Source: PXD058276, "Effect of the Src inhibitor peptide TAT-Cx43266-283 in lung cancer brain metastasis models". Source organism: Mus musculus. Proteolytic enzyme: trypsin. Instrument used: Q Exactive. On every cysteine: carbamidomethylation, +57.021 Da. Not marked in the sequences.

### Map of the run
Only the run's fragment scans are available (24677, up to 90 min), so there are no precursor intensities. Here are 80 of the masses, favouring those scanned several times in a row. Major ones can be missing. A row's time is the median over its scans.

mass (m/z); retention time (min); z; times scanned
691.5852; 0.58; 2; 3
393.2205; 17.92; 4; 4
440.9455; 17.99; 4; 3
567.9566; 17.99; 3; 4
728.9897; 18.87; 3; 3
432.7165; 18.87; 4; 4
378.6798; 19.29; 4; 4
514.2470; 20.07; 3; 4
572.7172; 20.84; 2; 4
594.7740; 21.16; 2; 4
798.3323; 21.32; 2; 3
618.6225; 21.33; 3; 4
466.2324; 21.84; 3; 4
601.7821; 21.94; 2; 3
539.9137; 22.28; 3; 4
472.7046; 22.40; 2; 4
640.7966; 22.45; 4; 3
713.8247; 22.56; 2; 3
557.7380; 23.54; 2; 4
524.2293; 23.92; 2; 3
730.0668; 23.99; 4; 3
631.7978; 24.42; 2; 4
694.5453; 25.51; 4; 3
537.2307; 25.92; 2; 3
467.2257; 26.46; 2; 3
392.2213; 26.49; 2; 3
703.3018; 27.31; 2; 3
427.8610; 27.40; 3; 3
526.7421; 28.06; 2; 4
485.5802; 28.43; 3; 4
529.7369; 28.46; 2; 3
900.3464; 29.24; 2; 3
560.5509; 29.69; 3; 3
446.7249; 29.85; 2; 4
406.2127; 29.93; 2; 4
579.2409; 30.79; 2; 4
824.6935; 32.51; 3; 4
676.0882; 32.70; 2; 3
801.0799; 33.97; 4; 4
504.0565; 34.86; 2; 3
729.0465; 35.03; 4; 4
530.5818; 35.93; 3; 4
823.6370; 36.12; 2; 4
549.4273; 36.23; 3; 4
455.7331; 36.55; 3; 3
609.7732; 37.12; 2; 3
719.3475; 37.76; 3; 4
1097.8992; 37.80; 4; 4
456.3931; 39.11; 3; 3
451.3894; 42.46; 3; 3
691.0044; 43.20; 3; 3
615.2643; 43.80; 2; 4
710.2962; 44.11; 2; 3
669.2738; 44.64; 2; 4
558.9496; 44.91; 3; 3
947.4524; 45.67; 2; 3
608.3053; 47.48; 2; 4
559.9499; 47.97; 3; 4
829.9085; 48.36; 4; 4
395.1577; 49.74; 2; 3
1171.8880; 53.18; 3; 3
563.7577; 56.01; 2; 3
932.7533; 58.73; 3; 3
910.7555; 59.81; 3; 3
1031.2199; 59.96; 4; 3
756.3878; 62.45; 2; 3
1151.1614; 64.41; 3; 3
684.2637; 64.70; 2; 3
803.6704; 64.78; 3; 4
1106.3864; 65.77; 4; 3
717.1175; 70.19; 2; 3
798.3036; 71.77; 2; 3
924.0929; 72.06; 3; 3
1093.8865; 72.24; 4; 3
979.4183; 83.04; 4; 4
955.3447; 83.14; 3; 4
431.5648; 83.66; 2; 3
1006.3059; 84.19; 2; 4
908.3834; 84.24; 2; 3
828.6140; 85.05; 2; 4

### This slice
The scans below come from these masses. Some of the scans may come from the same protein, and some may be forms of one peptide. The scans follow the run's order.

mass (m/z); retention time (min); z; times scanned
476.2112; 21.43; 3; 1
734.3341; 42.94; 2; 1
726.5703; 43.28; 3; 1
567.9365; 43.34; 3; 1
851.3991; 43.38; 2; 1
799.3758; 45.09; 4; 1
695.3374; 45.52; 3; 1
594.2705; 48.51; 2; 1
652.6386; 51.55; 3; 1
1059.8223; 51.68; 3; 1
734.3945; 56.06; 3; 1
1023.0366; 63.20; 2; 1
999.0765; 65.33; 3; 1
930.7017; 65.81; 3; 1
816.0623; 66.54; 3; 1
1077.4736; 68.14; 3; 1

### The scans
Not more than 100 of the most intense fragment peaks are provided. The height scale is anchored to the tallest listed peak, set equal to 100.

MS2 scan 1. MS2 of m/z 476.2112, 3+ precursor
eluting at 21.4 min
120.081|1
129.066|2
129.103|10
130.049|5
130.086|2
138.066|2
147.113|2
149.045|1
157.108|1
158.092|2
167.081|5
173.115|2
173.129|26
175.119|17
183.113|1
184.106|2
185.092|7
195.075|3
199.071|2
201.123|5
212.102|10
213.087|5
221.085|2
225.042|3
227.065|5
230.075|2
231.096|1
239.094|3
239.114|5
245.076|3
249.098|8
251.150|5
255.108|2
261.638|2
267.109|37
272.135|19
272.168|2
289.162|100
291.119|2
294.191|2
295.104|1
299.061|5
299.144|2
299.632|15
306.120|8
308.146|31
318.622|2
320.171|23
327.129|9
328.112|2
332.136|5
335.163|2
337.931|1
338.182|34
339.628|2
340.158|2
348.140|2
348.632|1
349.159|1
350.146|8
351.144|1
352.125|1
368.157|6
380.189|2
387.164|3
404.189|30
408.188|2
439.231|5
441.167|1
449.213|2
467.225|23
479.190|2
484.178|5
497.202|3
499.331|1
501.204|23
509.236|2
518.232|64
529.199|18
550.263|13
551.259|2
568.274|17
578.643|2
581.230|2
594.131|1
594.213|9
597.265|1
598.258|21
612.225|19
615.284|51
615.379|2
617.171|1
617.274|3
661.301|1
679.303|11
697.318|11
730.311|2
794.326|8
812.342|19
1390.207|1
Ranked matches: no confident match

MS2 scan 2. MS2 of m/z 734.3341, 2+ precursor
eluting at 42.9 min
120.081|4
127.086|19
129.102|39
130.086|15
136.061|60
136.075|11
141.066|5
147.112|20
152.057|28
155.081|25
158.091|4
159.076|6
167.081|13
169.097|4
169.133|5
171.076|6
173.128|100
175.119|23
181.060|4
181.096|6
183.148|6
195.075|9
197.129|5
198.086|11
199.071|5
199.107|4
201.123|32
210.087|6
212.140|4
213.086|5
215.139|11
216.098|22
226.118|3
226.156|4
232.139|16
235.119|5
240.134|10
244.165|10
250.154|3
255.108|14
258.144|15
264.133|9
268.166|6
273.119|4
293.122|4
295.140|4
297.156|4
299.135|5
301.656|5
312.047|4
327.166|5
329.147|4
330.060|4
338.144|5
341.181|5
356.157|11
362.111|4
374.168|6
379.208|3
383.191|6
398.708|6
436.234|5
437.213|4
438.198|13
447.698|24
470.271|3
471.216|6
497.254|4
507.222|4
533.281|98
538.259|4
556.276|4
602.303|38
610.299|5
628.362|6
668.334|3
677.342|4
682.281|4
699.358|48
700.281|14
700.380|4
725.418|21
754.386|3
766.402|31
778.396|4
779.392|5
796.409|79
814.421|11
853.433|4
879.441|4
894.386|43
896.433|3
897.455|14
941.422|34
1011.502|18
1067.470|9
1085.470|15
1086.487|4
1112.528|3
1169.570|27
Ranked matches:
  TVGTNTPPS(+79.97)PGFGR: 0.99
Source protein: Tensin-1 (Tns1, E9Q0S6)
Labelled peaks: 173.13 a2+, 533.28 y5+, 796.41 y8-H3PO4+, 699.36 y7-H3PO4+, 894.39 y8+, 602.30 y6-H3PO4+, 201.12 b2+, 1169.57 y12-H3PO4+, 155.08 PG internal, 447.70 y8++, 175.12 y1+, 216.10 TN internal, 127.09 PG-CO internal, 1011.50 y10-H3PO4+, 232.14 y2+, 258.14 b3+, 897.46 y9-H3PO4+, 700.28 y6+, 255.11 GTN-H2O internal, 198.09 TN-H2O internal, 240.13 b3-H2O+, 159.08 GT internal, 181.10 TP-H2O internal, 398.71 y8-H3PO4++, 374.17 GTNT internal, 436.23 y4+, 141.07 GT-H2O internal, 341.18 b4-H2O+, 158.09 y1-NH3+, 556.28 b6-H2O+, 199.11 TP internal, 362.11 PPS(+79.97) internal, 273.12 GTN internal, 120.08 imm F, 379.21 y3+

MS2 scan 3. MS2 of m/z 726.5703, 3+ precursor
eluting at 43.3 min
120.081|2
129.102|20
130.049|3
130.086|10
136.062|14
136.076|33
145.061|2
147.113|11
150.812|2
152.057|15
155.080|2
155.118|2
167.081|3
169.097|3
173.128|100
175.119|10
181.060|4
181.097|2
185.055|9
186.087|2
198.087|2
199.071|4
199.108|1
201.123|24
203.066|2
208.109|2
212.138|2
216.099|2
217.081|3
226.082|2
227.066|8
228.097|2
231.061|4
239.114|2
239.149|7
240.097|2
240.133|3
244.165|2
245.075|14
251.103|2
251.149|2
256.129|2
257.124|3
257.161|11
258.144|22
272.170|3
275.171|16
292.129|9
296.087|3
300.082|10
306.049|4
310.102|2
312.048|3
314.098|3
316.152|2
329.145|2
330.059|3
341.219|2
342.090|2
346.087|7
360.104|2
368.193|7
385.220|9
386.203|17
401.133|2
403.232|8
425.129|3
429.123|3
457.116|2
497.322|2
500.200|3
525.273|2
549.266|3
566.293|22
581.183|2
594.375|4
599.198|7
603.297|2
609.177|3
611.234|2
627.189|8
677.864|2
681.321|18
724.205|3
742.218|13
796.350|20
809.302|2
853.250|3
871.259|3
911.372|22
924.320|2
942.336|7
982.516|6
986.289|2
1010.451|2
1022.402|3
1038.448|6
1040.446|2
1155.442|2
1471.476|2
Ranked matches:
  SLDS(+79.97)DES(+79.97)EDEDDDYQQK: 0.99
Source protein: 28 kDa heat- and acid-stable phosphoprotein (Pdap1, Q3UHX2)
Labelled peaks: 173.13 a2+, 136.08 imm Y, 201.12 b2+, 258.14 y2-NH3+, 566.29 y4+, 911.37 y7+, 129.10 y1-H2O+, 796.35 y6+, 681.32 y5+, 386.20 y3-NH3+, 275.17 y2+, 245.08 DE internal, 147.11 y1+, 257.16 y2-H2O+, 130.09 y1-NH3+, 385.22 y3-H2O+, 292.13 YQ internal, 403.23 y3+, 227.07 DE-H2O internal, 346.09 DDD internal, 231.06 DD internal, 1022.40 y8-H2O+, 549.27 y4-NH3+, 257.12 QQ internal, 500.20 b5-H3PO4+, 217.08 DE-CO internal, 316.15 b3+, 342.09 DED-H2O internal, 1155.44 y9+, 203.07 DD-CO internal, 360.10 DED internal

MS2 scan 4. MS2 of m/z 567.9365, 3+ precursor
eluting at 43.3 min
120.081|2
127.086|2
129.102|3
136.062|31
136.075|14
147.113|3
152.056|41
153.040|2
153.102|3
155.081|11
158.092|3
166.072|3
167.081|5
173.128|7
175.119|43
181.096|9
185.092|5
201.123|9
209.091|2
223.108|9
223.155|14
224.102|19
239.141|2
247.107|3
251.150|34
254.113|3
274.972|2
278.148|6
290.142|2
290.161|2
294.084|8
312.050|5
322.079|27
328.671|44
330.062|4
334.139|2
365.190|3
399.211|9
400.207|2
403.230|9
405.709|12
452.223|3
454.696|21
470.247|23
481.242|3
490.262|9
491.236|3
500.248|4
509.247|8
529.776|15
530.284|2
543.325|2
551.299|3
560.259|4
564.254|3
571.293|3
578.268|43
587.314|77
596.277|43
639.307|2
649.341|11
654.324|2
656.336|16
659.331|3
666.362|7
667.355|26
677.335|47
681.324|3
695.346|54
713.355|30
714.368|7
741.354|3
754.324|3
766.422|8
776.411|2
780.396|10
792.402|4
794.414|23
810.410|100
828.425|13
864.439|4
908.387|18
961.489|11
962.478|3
Ranked matches:
  HLGGSGSVVPGS(+79.97)PSLDR: 0.99
Source protein: Tensin-1 (Tns1, E9Q0S6)
Labelled peaks: 810.41 y8-H3PO4+, 587.31 y5+, 695.35 b8+, 677.34 b8-H2O+, 328.67 y6-H3PO4++, 175.12 y1+, 578.27 b7-H2O+, 596.28 b7+, 251.15 b2+, 713.36 y7-H3PO4+, 322.08 PGS(+79.97) internal, 667.36 a8+, 794.41 b9+, 454.70 y8++, 908.39 y8+, 656.34 y6-H3PO4+, 223.16 a2+, 405.71 y8-H3PO4++, 155.08 PG internal, 201.12 SL internal, 403.23 y3+, 490.26 y4+, 766.42 a9+, 509.25 b6+, 173.13 SL-CO internal, 167.08 PS-H2O internal, 185.09 PS internal, 365.19 b4+, 158.09 y1-NH3+, 491.24 b6-H2O+, 452.22 b5+, 776.41 b9-H2O+, 127.09 PG-CO internal, 290.16 b3-H2O+

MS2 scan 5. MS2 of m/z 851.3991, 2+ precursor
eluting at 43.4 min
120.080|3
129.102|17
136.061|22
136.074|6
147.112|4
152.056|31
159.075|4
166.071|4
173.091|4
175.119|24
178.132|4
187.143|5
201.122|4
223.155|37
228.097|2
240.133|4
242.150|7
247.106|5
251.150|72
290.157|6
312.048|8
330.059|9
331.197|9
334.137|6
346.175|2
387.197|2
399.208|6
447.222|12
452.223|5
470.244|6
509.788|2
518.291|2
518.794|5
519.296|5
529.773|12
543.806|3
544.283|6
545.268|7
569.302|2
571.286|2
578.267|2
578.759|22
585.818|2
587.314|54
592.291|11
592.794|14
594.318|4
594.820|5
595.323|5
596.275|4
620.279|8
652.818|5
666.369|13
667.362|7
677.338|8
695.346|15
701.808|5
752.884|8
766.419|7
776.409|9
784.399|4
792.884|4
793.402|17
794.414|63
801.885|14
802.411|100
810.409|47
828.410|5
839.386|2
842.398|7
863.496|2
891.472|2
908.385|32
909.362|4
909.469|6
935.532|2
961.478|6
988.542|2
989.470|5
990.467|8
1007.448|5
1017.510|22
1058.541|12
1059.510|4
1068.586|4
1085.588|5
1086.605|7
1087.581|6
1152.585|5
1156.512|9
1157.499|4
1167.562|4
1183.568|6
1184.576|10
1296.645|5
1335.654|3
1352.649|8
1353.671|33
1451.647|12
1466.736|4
Same neutral mass as scan 4, at another charge and at about the same time. Shared peaks include scan 4's b2+, b5+, b7+, b8+, b9+, y1+, y5+ and y8+.
Ranked matches:
  HLGGSGSVVPGS(+79.97)PSLDR: 0.99
Source protein: Tensin-1 (Tns1, E9Q0S6)
Labelled peaks: 802.41 parent-H3PO4++, 251.15 b2+, 794.41 b9+, 587.31 y5+, 810.41 y8-H3PO4+, 223.16 a2+, 1353.67 y15-H3PO4+, 908.39 y8+, 175.12 y1+, 1017.51 b12-H3PO4+, 695.35 b8+, 1451.65 y15+, 776.41 b9-H2O+, 677.34 b8-H2O+, 766.42 a9+, 842.40 parent-H2O++, 909.47 y9-H3PO4+, 290.16 b3-H2O+, 1296.65 y14-H3PO4+, 452.22 b5+, 1007.45 y9+, 596.28 b7+, 201.12 SL internal, 578.27 b7-H2O+, 891.47 b10+, 569.30 y5-H2O+

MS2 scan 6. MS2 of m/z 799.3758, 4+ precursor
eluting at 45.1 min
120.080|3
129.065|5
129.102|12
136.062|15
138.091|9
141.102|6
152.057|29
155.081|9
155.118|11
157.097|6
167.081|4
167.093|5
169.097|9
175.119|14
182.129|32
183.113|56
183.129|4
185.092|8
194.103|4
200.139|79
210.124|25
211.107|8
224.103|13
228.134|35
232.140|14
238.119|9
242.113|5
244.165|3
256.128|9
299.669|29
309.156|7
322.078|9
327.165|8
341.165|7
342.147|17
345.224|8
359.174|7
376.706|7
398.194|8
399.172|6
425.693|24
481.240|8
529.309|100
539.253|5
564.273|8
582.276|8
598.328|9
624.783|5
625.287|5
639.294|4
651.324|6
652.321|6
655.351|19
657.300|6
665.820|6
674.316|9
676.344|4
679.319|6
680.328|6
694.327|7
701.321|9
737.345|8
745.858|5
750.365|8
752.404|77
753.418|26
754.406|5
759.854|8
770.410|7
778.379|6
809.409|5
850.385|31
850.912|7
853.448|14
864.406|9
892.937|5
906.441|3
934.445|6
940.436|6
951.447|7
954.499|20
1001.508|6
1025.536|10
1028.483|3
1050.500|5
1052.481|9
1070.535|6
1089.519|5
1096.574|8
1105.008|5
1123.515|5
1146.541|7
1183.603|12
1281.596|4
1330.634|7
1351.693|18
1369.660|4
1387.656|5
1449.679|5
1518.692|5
Ranked matches:
  QVMGPSGPGFHGNVVSGHPASAATTPGS(+79.97)PSLGR: 0.99
Source protein: Tensin-1 (Tns1, E9Q0S6)
Labelled peaks: 529.31 y5+, 200.14 a2+, 752.40 y8-H3PO4+, 228.13 b2+, 850.39 y8+, 299.67 y6-H3PO4++, 210.12 b2-H2O+, 425.69 y8++, 954.50 y10-H3PO4+, 655.35 y7-H3PO4+, 1351.69 y15-H3PO4+, 342.15 b3-NH3+, 853.45 y9-H3PO4+, 232.14 y2+, 175.12 y1+, 224.10 GPS-H2O internal, 1183.60 y13-H3PO4+, 1025.54 y11-H3PO4+, 238.12 PAS-H2O internal, 322.08 PGS(+79.97) internal, 169.10 PA internal, 256.13 PAS internal, 155.08 GP internal, 864.41 b18-H2O++, 1052.48 y10+, 598.33 y6-H3PO4+, 674.32 b14-H2O++, 1096.57 y12-H3PO4+, 582.28 b6-H2O+, 211.11 b2-NH3+, 185.09 PS internal, 345.22 y3+, 327.17 PASA internal, 341.17 b3-H2O+, 376.71 y8-H3PO4++, 951.45 y9+, 359.17 b3+, 940.44 b10-H2O+, 399.17 b4-NH3+, 141.10 PA-CO internal, 157.10 PS-CO internal, 657.30 b7+, 1001.51 y22-H3PO4++, 625.29 b13-H2O++ M+1, 242.11 GPS internal, 1449.68 y15+, 539.25 b11-H2O++, 1123.52 y11+, 1050.50 y22++, 624.78 b13-H2O++, 167.08 PS-H2O internal, 639.29 b7-H2O+, 1281.60 y13+, 1369.66 y30-H3PO4++, 676.34 y15-H3PO4++, 906.44 y19-H2O++, 120.08 imm F

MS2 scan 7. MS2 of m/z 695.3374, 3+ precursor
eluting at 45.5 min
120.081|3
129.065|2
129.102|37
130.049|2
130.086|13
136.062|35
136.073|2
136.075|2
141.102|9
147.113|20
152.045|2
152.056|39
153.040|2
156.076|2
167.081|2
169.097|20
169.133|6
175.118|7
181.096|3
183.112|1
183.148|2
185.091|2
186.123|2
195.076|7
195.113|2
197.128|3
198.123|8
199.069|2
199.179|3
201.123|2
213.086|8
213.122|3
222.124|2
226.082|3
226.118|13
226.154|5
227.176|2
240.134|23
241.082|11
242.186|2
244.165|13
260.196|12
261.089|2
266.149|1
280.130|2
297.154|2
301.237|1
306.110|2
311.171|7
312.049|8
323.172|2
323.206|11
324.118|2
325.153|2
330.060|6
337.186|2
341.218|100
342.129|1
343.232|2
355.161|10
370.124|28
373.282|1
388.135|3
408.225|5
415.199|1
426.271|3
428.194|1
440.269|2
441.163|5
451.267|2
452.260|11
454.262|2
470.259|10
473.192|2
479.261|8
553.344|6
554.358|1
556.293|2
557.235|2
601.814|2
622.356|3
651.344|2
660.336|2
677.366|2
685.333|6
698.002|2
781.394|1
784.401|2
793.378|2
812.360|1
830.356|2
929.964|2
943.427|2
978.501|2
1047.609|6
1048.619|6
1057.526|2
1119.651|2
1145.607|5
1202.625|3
Ranked matches:
  KS(+79.97)QVMEVGGDKDDEIILK: 0.90
Source protein: MKI67 FHA domain-interacting nucleolar phosphoprotein (Nifk, Q91VE6)
Labelled peaks: 129.10 y1-H2O+, 147.11 y1+, 130.09 y1-NH3+, 260.20 y2+, 198.12 b2-H3PO4+, 685.33 b6-H3PO4+, 1145.61 y10+, 1202.63 y11+, 784.40 b7-H3PO4+, 242.19 y2-H2O+, 556.29 b5-H3PO4+, 651.34 y12++, 601.81 y11++, 781.39 y14++, 373.28 y3+

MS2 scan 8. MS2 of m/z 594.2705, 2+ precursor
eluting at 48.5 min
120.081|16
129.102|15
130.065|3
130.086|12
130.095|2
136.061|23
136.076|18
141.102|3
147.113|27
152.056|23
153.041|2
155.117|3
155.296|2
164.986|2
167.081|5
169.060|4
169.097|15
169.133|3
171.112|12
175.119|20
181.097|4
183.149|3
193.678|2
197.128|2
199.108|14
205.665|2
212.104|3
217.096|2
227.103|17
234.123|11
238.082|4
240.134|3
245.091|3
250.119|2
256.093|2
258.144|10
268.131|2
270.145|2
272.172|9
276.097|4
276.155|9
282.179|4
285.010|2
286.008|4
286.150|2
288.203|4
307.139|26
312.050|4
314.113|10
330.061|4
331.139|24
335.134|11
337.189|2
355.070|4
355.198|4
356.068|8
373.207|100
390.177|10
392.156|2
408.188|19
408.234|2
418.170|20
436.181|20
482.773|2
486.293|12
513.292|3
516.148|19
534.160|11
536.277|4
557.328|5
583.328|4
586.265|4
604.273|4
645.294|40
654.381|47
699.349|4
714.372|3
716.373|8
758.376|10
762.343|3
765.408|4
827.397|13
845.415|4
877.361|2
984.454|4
Ranked matches:
  (-17.03)-QGS(+79.97)PTPALPEK: 0.90
  (-17.03)-QGSPT(+79.97)PALPEK: 0.05
The doubt is over which residue is modified.
Source protein: Tensin-1 (Tns1, E9Q0S6)
Labelled peaks (top candidate): 373.21 y3+, 654.38 y6+, 147.11 y1+, 436.18 b5-H3PO4+, 516.15 b5-H2O+, 129.10 y1-H2O+, 486.29 y4+, 130.09 y1-NH3+, 335.13 b4-H3PO4+, 534.16 b5+, 258.14 y2-H2O+, 276.16 y2+, 557.33 y5+, 282.18 PAL internal, 238.08 b3-H3PO4+, 355.20 y3-H2O+, 169.06 b2+, 604.27 b7-H3PO4+, 270.15 TPA internal

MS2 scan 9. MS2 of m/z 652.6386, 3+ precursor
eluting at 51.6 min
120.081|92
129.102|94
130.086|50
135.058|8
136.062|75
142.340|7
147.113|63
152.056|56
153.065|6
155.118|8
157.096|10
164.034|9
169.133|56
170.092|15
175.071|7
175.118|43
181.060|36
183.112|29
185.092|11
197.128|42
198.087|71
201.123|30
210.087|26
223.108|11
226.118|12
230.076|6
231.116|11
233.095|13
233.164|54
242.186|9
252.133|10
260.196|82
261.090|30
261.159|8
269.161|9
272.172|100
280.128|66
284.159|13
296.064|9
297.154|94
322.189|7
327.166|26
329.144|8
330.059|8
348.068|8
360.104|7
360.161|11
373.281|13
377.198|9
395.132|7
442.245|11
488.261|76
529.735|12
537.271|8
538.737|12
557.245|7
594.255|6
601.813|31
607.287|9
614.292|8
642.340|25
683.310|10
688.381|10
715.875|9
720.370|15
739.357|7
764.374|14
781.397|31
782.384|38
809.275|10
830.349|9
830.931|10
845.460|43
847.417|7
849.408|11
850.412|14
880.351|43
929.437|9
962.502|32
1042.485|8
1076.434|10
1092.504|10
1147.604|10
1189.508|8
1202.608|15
Relative to scan 7, the neutral mass is about 128.10 Da lighter. Recurring here: that scan's y1+, y2+, y3+, y11++ and y14++.
Ranked matches:
  S(+79.97)QVMEVGGDKDDEIILK: 0.99
Source protein: MKI67 FHA domain-interacting nucleolar phosphoprotein (Nifk, Q91VE6)
Labelled peaks: 297.15 b3-H3PO4+, 129.10 y1-H2O+, 260.20 y2+, 198.09 b2-H3PO4+, 147.11 y1+, 130.09 y1-NH3+, 845.46 y7+, 781.40 y14++, 601.81 y11++, 642.34 y12-H2O++, 373.28 y3+, 360.16 VME internal, 830.93 y15++, 296.06 b2+, 242.19 y2-H2O+, 715.88 y13++, 329.14 VGGD internal, 360.10 DDE internal, 395.13 b3+, 230.08 GGD internal

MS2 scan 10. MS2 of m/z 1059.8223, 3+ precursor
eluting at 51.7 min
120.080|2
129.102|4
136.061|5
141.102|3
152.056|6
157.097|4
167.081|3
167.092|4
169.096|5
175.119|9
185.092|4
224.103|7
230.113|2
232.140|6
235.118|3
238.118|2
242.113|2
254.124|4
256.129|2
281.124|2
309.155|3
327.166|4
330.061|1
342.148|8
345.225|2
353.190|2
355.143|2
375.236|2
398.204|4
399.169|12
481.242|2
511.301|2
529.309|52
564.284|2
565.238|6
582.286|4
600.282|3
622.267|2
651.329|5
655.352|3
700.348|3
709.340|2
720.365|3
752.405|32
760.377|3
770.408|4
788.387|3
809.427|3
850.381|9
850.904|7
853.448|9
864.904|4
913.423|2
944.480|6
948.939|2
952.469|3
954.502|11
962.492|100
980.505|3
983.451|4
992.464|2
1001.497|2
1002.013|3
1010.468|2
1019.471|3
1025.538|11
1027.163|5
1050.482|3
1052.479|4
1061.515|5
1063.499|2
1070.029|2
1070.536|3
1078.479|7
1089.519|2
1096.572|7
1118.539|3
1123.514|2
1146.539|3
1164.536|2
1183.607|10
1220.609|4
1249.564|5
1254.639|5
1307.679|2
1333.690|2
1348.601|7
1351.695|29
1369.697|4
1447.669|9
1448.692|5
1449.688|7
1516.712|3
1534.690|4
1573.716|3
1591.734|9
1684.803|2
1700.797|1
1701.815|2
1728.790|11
Relative to scan 6, this peptide measures about 17.03 Da lighter. Shared peaks include that scan's y1+, y2+, y3+, y5+, y8+, y10+, y11+ and y15+. Shifted by that mass: that scan's b3+ to 342.15.
Ranked matches:
  (-17.03)-QVMGPSGPGFHGNVVSGHPASAATTPGS(+79.97)PSLGR: 0.98
Source protein: Tensin-1 (Tns1, E9Q0S6)
Labelled peaks: 529.31 y5+, 752.41 y8-H3PO4+, 1351.70 y15-H3PO4+, 399.17 b4+, 1025.54 y11-H3PO4+, 1728.79 b18+, 954.50 y10-H3PO4+, 1183.61 y13-H3PO4+, 1591.73 b17+, 1447.67 b15+, 850.38 y8+, 853.45 y9-H3PO4+, 175.12 y1+, 342.15 b3+, 1078.48 b11+, 1096.57 y12-H3PO4+, 1449.69 y15+, 224.10 GPS-H2O internal, 1348.60 b14+, 565.24 b6-H2O+, 232.14 y2+, 1254.64 y14-H3PO4+, 169.10 PA internal, 1027.16 parent-H3PO4+++, 1220.61 y26-H3PO4++, 983.45 b21-H2O++, 864.90 b18++, 1052.48 y10+, 327.17 PASA internal, 398.20 PASAA internal, 185.09 PS internal, 157.10 PS-CO internal, 1019.47 b22-NH3++, 1070.54 y23-H3PO4++ M+1, 655.35 y7-H3PO4+, 1573.72 b17-H2O+, 235.12 HP internal, 167.08 PS-H2O internal, 141.10 PA-CO internal, 1050.48 a11+, 1516.71 b16-H2O+, 1063.50 b23++, 230.11 ASA internal, 242.11 GPS internal, 511.30 y5-H2O+, 345.23 y3+, 948.94 b20++, 1001.50 y22-H3PO4++, 1164.54 b25++, 992.46 b21++, 1123.51 y11+, 913.42 b19++, 120.08 imm F, 1070.03 y23-H3PO4++, 256.13 PAS internal, 622.27 b7-H2O+, 238.12 PAS-H2O internal, 1700.80 a18+

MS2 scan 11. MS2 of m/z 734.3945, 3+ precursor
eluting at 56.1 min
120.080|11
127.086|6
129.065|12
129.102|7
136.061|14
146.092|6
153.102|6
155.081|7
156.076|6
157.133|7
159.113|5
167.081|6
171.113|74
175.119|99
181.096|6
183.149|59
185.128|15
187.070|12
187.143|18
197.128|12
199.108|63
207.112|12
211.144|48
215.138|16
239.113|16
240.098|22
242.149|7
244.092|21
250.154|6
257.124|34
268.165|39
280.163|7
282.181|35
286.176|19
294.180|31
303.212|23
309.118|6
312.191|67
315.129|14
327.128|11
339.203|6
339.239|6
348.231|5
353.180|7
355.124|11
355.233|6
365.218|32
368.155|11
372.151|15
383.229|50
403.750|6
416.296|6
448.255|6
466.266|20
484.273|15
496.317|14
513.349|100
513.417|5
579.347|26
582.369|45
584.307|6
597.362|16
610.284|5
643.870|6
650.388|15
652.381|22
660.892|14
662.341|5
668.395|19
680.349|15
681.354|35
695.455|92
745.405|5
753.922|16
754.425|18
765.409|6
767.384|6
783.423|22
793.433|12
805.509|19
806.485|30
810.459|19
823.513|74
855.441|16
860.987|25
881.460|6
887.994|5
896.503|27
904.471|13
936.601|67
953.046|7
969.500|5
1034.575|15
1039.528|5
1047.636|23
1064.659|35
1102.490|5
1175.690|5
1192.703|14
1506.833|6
Ranked matches:
  TPLATIADQQQLQLS(+79.97)PLKR: 0.98
Source protein: Ribonucleoside-diphosphate reductase subunit M2 (Rrm2, P11157)
Labelled peaks: 513.35 y4+, 175.12 y1+, 695.46 y6-H3PO4+, 823.51 y7-H3PO4+, 171.11 a2+, 312.19 b3+, 936.60 y8-H3PO4+, 199.11 b2+, 183.15 PL-CO internal, 383.23 b4+, 211.14 PL internal, 582.37 y5-H3PO4+, 268.17 LAT-H2O internal, 282.18 PLA internal, 1064.66 y9-H3PO4+, 257.12 QQ internal, 365.22 b4-H2O+, 294.18 b3-H2O+, 896.50 y16-H3PO4++, 579.35 b6-H2O+, 860.99 y15-H3PO4++, 303.21 y2+, 783.42 b8+, 244.09 DQ internal, 466.27 b5-H2O+, 668.40 b7+, 810.46 y14-H3PO4++, 286.18 LAT internal, 754.43 y13-H3PO4++ M+1, 187.14 TI-CO internal, 753.92 y13-H3PO4++, 215.14 TI internal, 597.36 b6+, 650.39 b7-H2O+, 680.35 y5+, 185.13 LA internal, 372.15 DQQ internal, 1034.58 y8+, 484.27 b5+, 315.13 ADQ internal, 660.89 y11-H3PO4++, 1192.70 y10-H3PO4+, 496.32 y4-NH3+, 904.47 y7-NH3+, 793.43 y6+, 187.07 AD internal, 197.13 TI-H2O internal, 242.15 QL internal, 157.13 LA-CO internal, 953.05 y17-H3PO4++, 416.30 y3+, 1506.83 y13-H3PO4+, 355.23 a4+, 767.38 y12++, 339.24 PLK internal, 181.10 b2-H2O+, 765.41 b8-H2O+, 662.34 y5-H2O+, 1039.53 b10+, 348.23 y6-H3PO4++

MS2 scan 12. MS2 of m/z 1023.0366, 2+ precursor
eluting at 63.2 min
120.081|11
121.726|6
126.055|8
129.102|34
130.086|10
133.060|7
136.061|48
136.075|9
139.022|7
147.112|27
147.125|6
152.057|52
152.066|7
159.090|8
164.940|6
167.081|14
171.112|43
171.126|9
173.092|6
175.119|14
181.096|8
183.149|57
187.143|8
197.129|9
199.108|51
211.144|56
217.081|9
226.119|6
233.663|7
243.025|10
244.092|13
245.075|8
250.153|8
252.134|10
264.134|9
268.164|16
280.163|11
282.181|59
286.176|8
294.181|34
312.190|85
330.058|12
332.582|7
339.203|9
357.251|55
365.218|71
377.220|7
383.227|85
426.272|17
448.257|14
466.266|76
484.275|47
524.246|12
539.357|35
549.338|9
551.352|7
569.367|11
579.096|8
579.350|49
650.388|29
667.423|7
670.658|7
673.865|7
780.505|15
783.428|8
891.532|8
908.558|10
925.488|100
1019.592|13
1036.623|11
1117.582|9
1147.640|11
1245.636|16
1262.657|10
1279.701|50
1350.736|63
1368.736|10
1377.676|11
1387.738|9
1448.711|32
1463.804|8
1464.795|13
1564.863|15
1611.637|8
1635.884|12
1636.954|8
Compared with scan 11, the neutral mass is about 156.10 Da lighter. The peaks in common include scan 11's b2+, b3+, b4+, b5+ and b8+. Shifted by that mass: scan 11's y2+ to 147.11 (y1+ here), y4+ to 357.25 (y3+ here), y5+ to 524.25 (y4+ here).
Ranked matches:
  TPLATIADQQQLQLS(+79.97)PLK: 0.99
Source protein: Ribonucleoside-diphosphate reductase subunit M2 (Rrm2, P11157)
Labelled peaks: 312.19 b3+, 383.23 b4+, 466.27 b5-H2O+, 365.22 b4-H2O+, 1350.74 y12-H3PO4+, 282.18 PLA internal, 183.15 PL-CO internal, 211.14 PL internal, 357.25 y3+, 199.11 b2+, 1279.70 y11-H3PO4+, 579.35 b6-H2O+, 484.28 b5+, 171.11 a2+, 539.36 y5-H3PO4+, 294.18 b3-H2O+, 129.10 y1-H2O+, 1448.71 y12+, 650.39 b7-H2O+, 147.11 y1+, 426.27 y4-H3PO4+, 268.16 LAT-H2O internal, 1564.86 y14-H3PO4+, 1464.80 y13-H3PO4+ M+1, 244.09 DQ internal, 524.25 y4+, 1377.68 y11+, 1036.62 y9-H3PO4+, 908.56 y8-H3PO4+, 130.09 y1-NH3+, 1262.66 y10+, 181.10 b2-H2O+, 1463.80 y13-H3PO4+, 783.43 b8+, 286.18 LAT internal, 173.09 AT internal

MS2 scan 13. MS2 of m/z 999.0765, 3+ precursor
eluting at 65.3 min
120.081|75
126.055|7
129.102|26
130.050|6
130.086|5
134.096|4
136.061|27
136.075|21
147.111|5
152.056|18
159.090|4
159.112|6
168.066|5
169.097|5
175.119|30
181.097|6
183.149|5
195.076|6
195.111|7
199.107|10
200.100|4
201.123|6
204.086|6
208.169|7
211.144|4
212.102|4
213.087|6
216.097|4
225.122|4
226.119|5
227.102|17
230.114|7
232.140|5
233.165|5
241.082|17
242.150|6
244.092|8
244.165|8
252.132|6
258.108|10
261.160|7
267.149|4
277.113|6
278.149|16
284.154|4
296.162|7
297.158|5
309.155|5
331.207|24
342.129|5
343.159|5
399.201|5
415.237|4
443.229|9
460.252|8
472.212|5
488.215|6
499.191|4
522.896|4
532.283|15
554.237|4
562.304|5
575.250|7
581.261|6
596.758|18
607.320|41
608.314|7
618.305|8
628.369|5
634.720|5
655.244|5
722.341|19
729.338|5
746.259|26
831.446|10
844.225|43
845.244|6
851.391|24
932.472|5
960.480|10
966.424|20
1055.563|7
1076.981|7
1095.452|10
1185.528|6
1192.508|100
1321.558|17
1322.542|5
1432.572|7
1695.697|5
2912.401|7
Ranked matches:
  S(+79.97)CSHYEPPTFFLQEPEDEDFEGVR: 0.50
  SCS(+79.97)HYEPPTFFLQEPEDEDFEGVR: 0.35
The doubt is over which residue is modified.
Source protein: Protein FAM163B (Fam163b, Q8BUM6)
Labelled peaks (top candidate): 1192.51 y10+, 120.08 imm F, 844.23 b6+, 607.32 y5+, 175.12 y1+, 746.26 b6-H3PO4+, 331.21 y3+, 851.39 y7+, 136.08 imm Y, 966.42 y8+, 722.34 y6+, 596.76 y10++, 1321.56 y11+, 227.10 EP internal, 278.15 PPT-H2O internal, 258.11 QE internal, 1095.45 y9+, 199.11 PT internal, 443.23 y4-NH3+, 460.25 y4+, 230.11 QE-CO internal, 195.11 PP internal, 261.16 FL internal, 1432.57 y12-NH3+, 296.16 PPT internal, 242.15 LQ internal, 181.10 PT-H2O internal, 342.13 PED internal, 233.17 FL-CO internal, 634.72 b10-H2O++

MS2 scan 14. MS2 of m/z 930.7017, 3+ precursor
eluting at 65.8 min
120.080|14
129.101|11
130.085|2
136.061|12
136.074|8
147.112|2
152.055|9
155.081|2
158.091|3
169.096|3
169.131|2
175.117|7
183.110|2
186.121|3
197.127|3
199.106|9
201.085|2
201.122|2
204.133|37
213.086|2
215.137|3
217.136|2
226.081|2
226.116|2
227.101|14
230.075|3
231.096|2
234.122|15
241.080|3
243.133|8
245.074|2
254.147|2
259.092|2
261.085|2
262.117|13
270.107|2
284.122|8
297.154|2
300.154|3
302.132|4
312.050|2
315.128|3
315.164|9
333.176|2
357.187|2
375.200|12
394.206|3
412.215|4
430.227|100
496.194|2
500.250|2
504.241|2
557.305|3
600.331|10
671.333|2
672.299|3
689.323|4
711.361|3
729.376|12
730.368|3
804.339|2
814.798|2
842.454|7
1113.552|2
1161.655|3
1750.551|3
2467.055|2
Ranked matches:
  NFLENADDS(+79.97)DEEENDMIEGIPEGK: 0.99
Source protein: Striatin-3 (Strn3, Q9ERG2)
Labelled peaks: 430.23 y4+, 204.13 y2+, 234.12 a2+, 120.08 imm F, 227.10 PE internal, 262.12 b2+, 375.20 b3+, 729.38 y7+, 129.10 y1-H2O+, 600.33 y6+, 199.11 PE-CO internal, 315.16 y3-H2O+, 284.12 PEG internal, 243.13 LE internal, 842.45 y8+, 689.32 b6+, 412.22 y4-H2O+, 186.12 y2-H2O+, 215.14 LE-CO internal, 300.15 IEG internal, 711.36 y7-H2O+, 241.08 EE-H2O internal, 315.13 ENA internal, 672.30 b6-NH3+, 230.08 ND internal, 130.09 y1-NH3+, 231.10 EE-CO internal, 259.09 EE internal, 804.34 b7+, 333.18 y3+, 147.11 y1+, 504.24 b4+, 245.07 DE internal, 357.19 b3-H2O+

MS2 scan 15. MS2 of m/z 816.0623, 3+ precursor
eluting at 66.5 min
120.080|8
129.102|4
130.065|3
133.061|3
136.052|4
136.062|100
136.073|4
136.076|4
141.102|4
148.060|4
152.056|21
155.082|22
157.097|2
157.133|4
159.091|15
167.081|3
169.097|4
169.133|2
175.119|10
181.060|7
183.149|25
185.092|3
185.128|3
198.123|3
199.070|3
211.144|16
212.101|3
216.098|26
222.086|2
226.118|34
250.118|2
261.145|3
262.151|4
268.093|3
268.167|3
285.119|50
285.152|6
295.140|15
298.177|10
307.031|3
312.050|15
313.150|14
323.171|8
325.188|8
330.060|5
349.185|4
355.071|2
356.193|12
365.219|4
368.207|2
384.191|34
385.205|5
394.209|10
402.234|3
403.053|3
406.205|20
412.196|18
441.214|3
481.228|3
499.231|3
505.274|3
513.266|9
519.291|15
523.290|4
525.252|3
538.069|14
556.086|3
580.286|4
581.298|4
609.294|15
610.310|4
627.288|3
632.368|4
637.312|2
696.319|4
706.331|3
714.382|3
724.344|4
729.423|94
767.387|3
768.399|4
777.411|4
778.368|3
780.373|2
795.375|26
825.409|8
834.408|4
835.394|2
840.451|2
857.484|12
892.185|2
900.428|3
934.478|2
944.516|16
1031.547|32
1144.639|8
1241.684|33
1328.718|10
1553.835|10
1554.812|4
Ranked matches:
  SQS(+79.97)VPGAWPGASPLSSQPLLGSSR: 0.98
Source protein: Tensin-1 (Tns1, E9Q0S6)
Labelled peaks: 729.42 y7+, 285.12 b3-H3PO4+, 226.12 QP internal, 384.19 b4-H3PO4+, 1241.68 y12+, 1031.55 y10+, 795.38 b8-H3PO4+, 216.10 b2+, 183.15 PL-CO internal, 155.08 PG internal, 406.21 y4+, 412.20 PGAW internal, 211.14 PL internal, 944.52 y9+, 519.29 y5+, 159.09 imm W, 609.29 b7-H3PO4+, 295.14 SQP-H2O internal, 313.15 SQP internal, 857.48 y8+, 175.12 y1+, 298.18 SPL internal, 1328.72 y13+, 1553.84 y16+, 513.27 PLSSQ internal, 325.19 VPGA internal, 1144.64 y11+, 385.21 SPLS internal, 777.41 y16++, 523.29 PGASPL internal, 349.19 y3+, 632.37 y6+, 365.22 y7++, 262.15 y2+, 198.12 QP-CO internal, 185.09 SP internal, 199.07 b2-NH3+, 167.08 SP-H2O internal, 934.48 y19++, 840.45 y8-NH3+, 157.10 SP-CO internal

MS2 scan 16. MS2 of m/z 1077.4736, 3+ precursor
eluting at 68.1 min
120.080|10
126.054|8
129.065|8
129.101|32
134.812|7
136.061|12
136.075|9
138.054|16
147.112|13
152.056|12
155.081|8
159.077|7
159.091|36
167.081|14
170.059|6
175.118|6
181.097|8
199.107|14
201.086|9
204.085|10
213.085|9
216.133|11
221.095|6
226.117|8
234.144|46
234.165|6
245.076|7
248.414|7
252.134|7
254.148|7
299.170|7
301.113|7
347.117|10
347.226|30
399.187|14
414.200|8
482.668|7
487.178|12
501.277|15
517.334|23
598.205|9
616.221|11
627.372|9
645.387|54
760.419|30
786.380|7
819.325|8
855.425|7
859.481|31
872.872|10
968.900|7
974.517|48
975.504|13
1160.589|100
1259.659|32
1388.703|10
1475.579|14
Ranked matches:
  SSGDGTEWDKDDLS(+79.97)PTAEVWDVDQGLISK: 0.70
  SSGDGT(+79.97)EWDKDDLSPTAEVWDVDQGLISK: 0.10
The doubt is over which residue is modified.
Source protein: Striatin-3 (Strn3, Q9ERG2), if the peptide is right
Labelled peaks (top candidate): 1160.59 y10+, 645.39 y6+, 974.52 y9+, 234.14 y2+, 159.09 imm W, 1259.66 y11+, 129.10 y1-H2O+, 859.48 y8+, 760.42 y7+, 347.23 y3+, 517.33 y5+, 399.19 PTAE internal, 199.11 PT internal, 1475.58 b14-H3PO4+, 147.11 y1+, 487.18 b6-H2O+, 216.13 y2-H2O+, 616.22 b7-H2O+, 872.87 b17-H3PO4++, 347.12 b4+, 1388.70 y12+, 627.37 y6-H2O+, 201.09 AE internal, 414.20 DQGL internal, 181.10 PT-H2O internal, 301.11 DQG internal, 299.17 QGL internal, 159.08 GT internal

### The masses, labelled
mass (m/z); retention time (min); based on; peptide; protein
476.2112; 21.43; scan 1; not assigned; -
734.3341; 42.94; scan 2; TVGTNTPPS(+79.97)PGFGR; Tns1
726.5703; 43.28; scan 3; SLDS(+79.97)DES(+79.97)EDEDDDYQQK; Pdap1
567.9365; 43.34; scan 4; HLGGSGSVVPGS(+79.97)PSLDR; Tns1
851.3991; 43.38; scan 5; HLGGSGSVVPGS(+79.97)PSLDR; Tns1
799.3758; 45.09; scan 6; QVMGPSGPGFHGNVVSGHPASAATTPGS(+79.97)PSLGR; Tns1
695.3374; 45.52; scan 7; KS(+79.97)QVMEVGGDKDDEIILK; Nifk
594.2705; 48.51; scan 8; (-17.03)-QGS(+79.97)PTPALPEK (site uncertain); Tns1
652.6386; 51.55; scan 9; S(+79.97)QVMEVGGDKDDEIILK; Nifk
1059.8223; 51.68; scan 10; (-17.03)-QVMGPSGPGFHGNVVSGHPASAATTPGS(+79.97)PSLGR; Tns1
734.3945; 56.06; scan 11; TPLATIADQQQLQLS(+79.97)PLKR; Rrm2
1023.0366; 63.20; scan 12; TPLATIADQQQLQLS(+79.97)PLK; Rrm2
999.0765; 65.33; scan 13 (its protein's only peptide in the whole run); S(+79.97)CSHYEPPTFFLQEPEDEDFEGVR (site uncertain); Fam163b (rests on one peptide)
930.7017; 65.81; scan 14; NFLENADDS(+79.97)DEEENDMIEGIPEGK; Strn3
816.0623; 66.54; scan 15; SQS(+79.97)VPGAWPGASPLSSQPLLGSSR; Tns1
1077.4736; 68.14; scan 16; SSGDGTEWDKDDLS(+79.97)PTAEVWDVDQGLISK (uncertain); Strn3, if the peptide is right

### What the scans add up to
- Scans 2, 4, 5, 6, 8, 10 and 15: 5 peptides of Tensin-1 (Tns1, E9Q0S6). These scans cover residues 897-920, 1338-1351, 1370-1402, 1457-1473 and 1533-1543 of its 1888 residues.
- Scans 7 and 9: 2 peptides of MKI67 FHA domain-interacting nucleolar phosphoprotein (Nifk, Q91VE6). These scans cover residues 269-286 of its 317 residues.
- Scans 11 and 12: 2 peptides of Ribonucleoside-diphosphate reductase subunit M2 (Rrm2, P11157). These scans cover residues 6-24 of its 390 residues.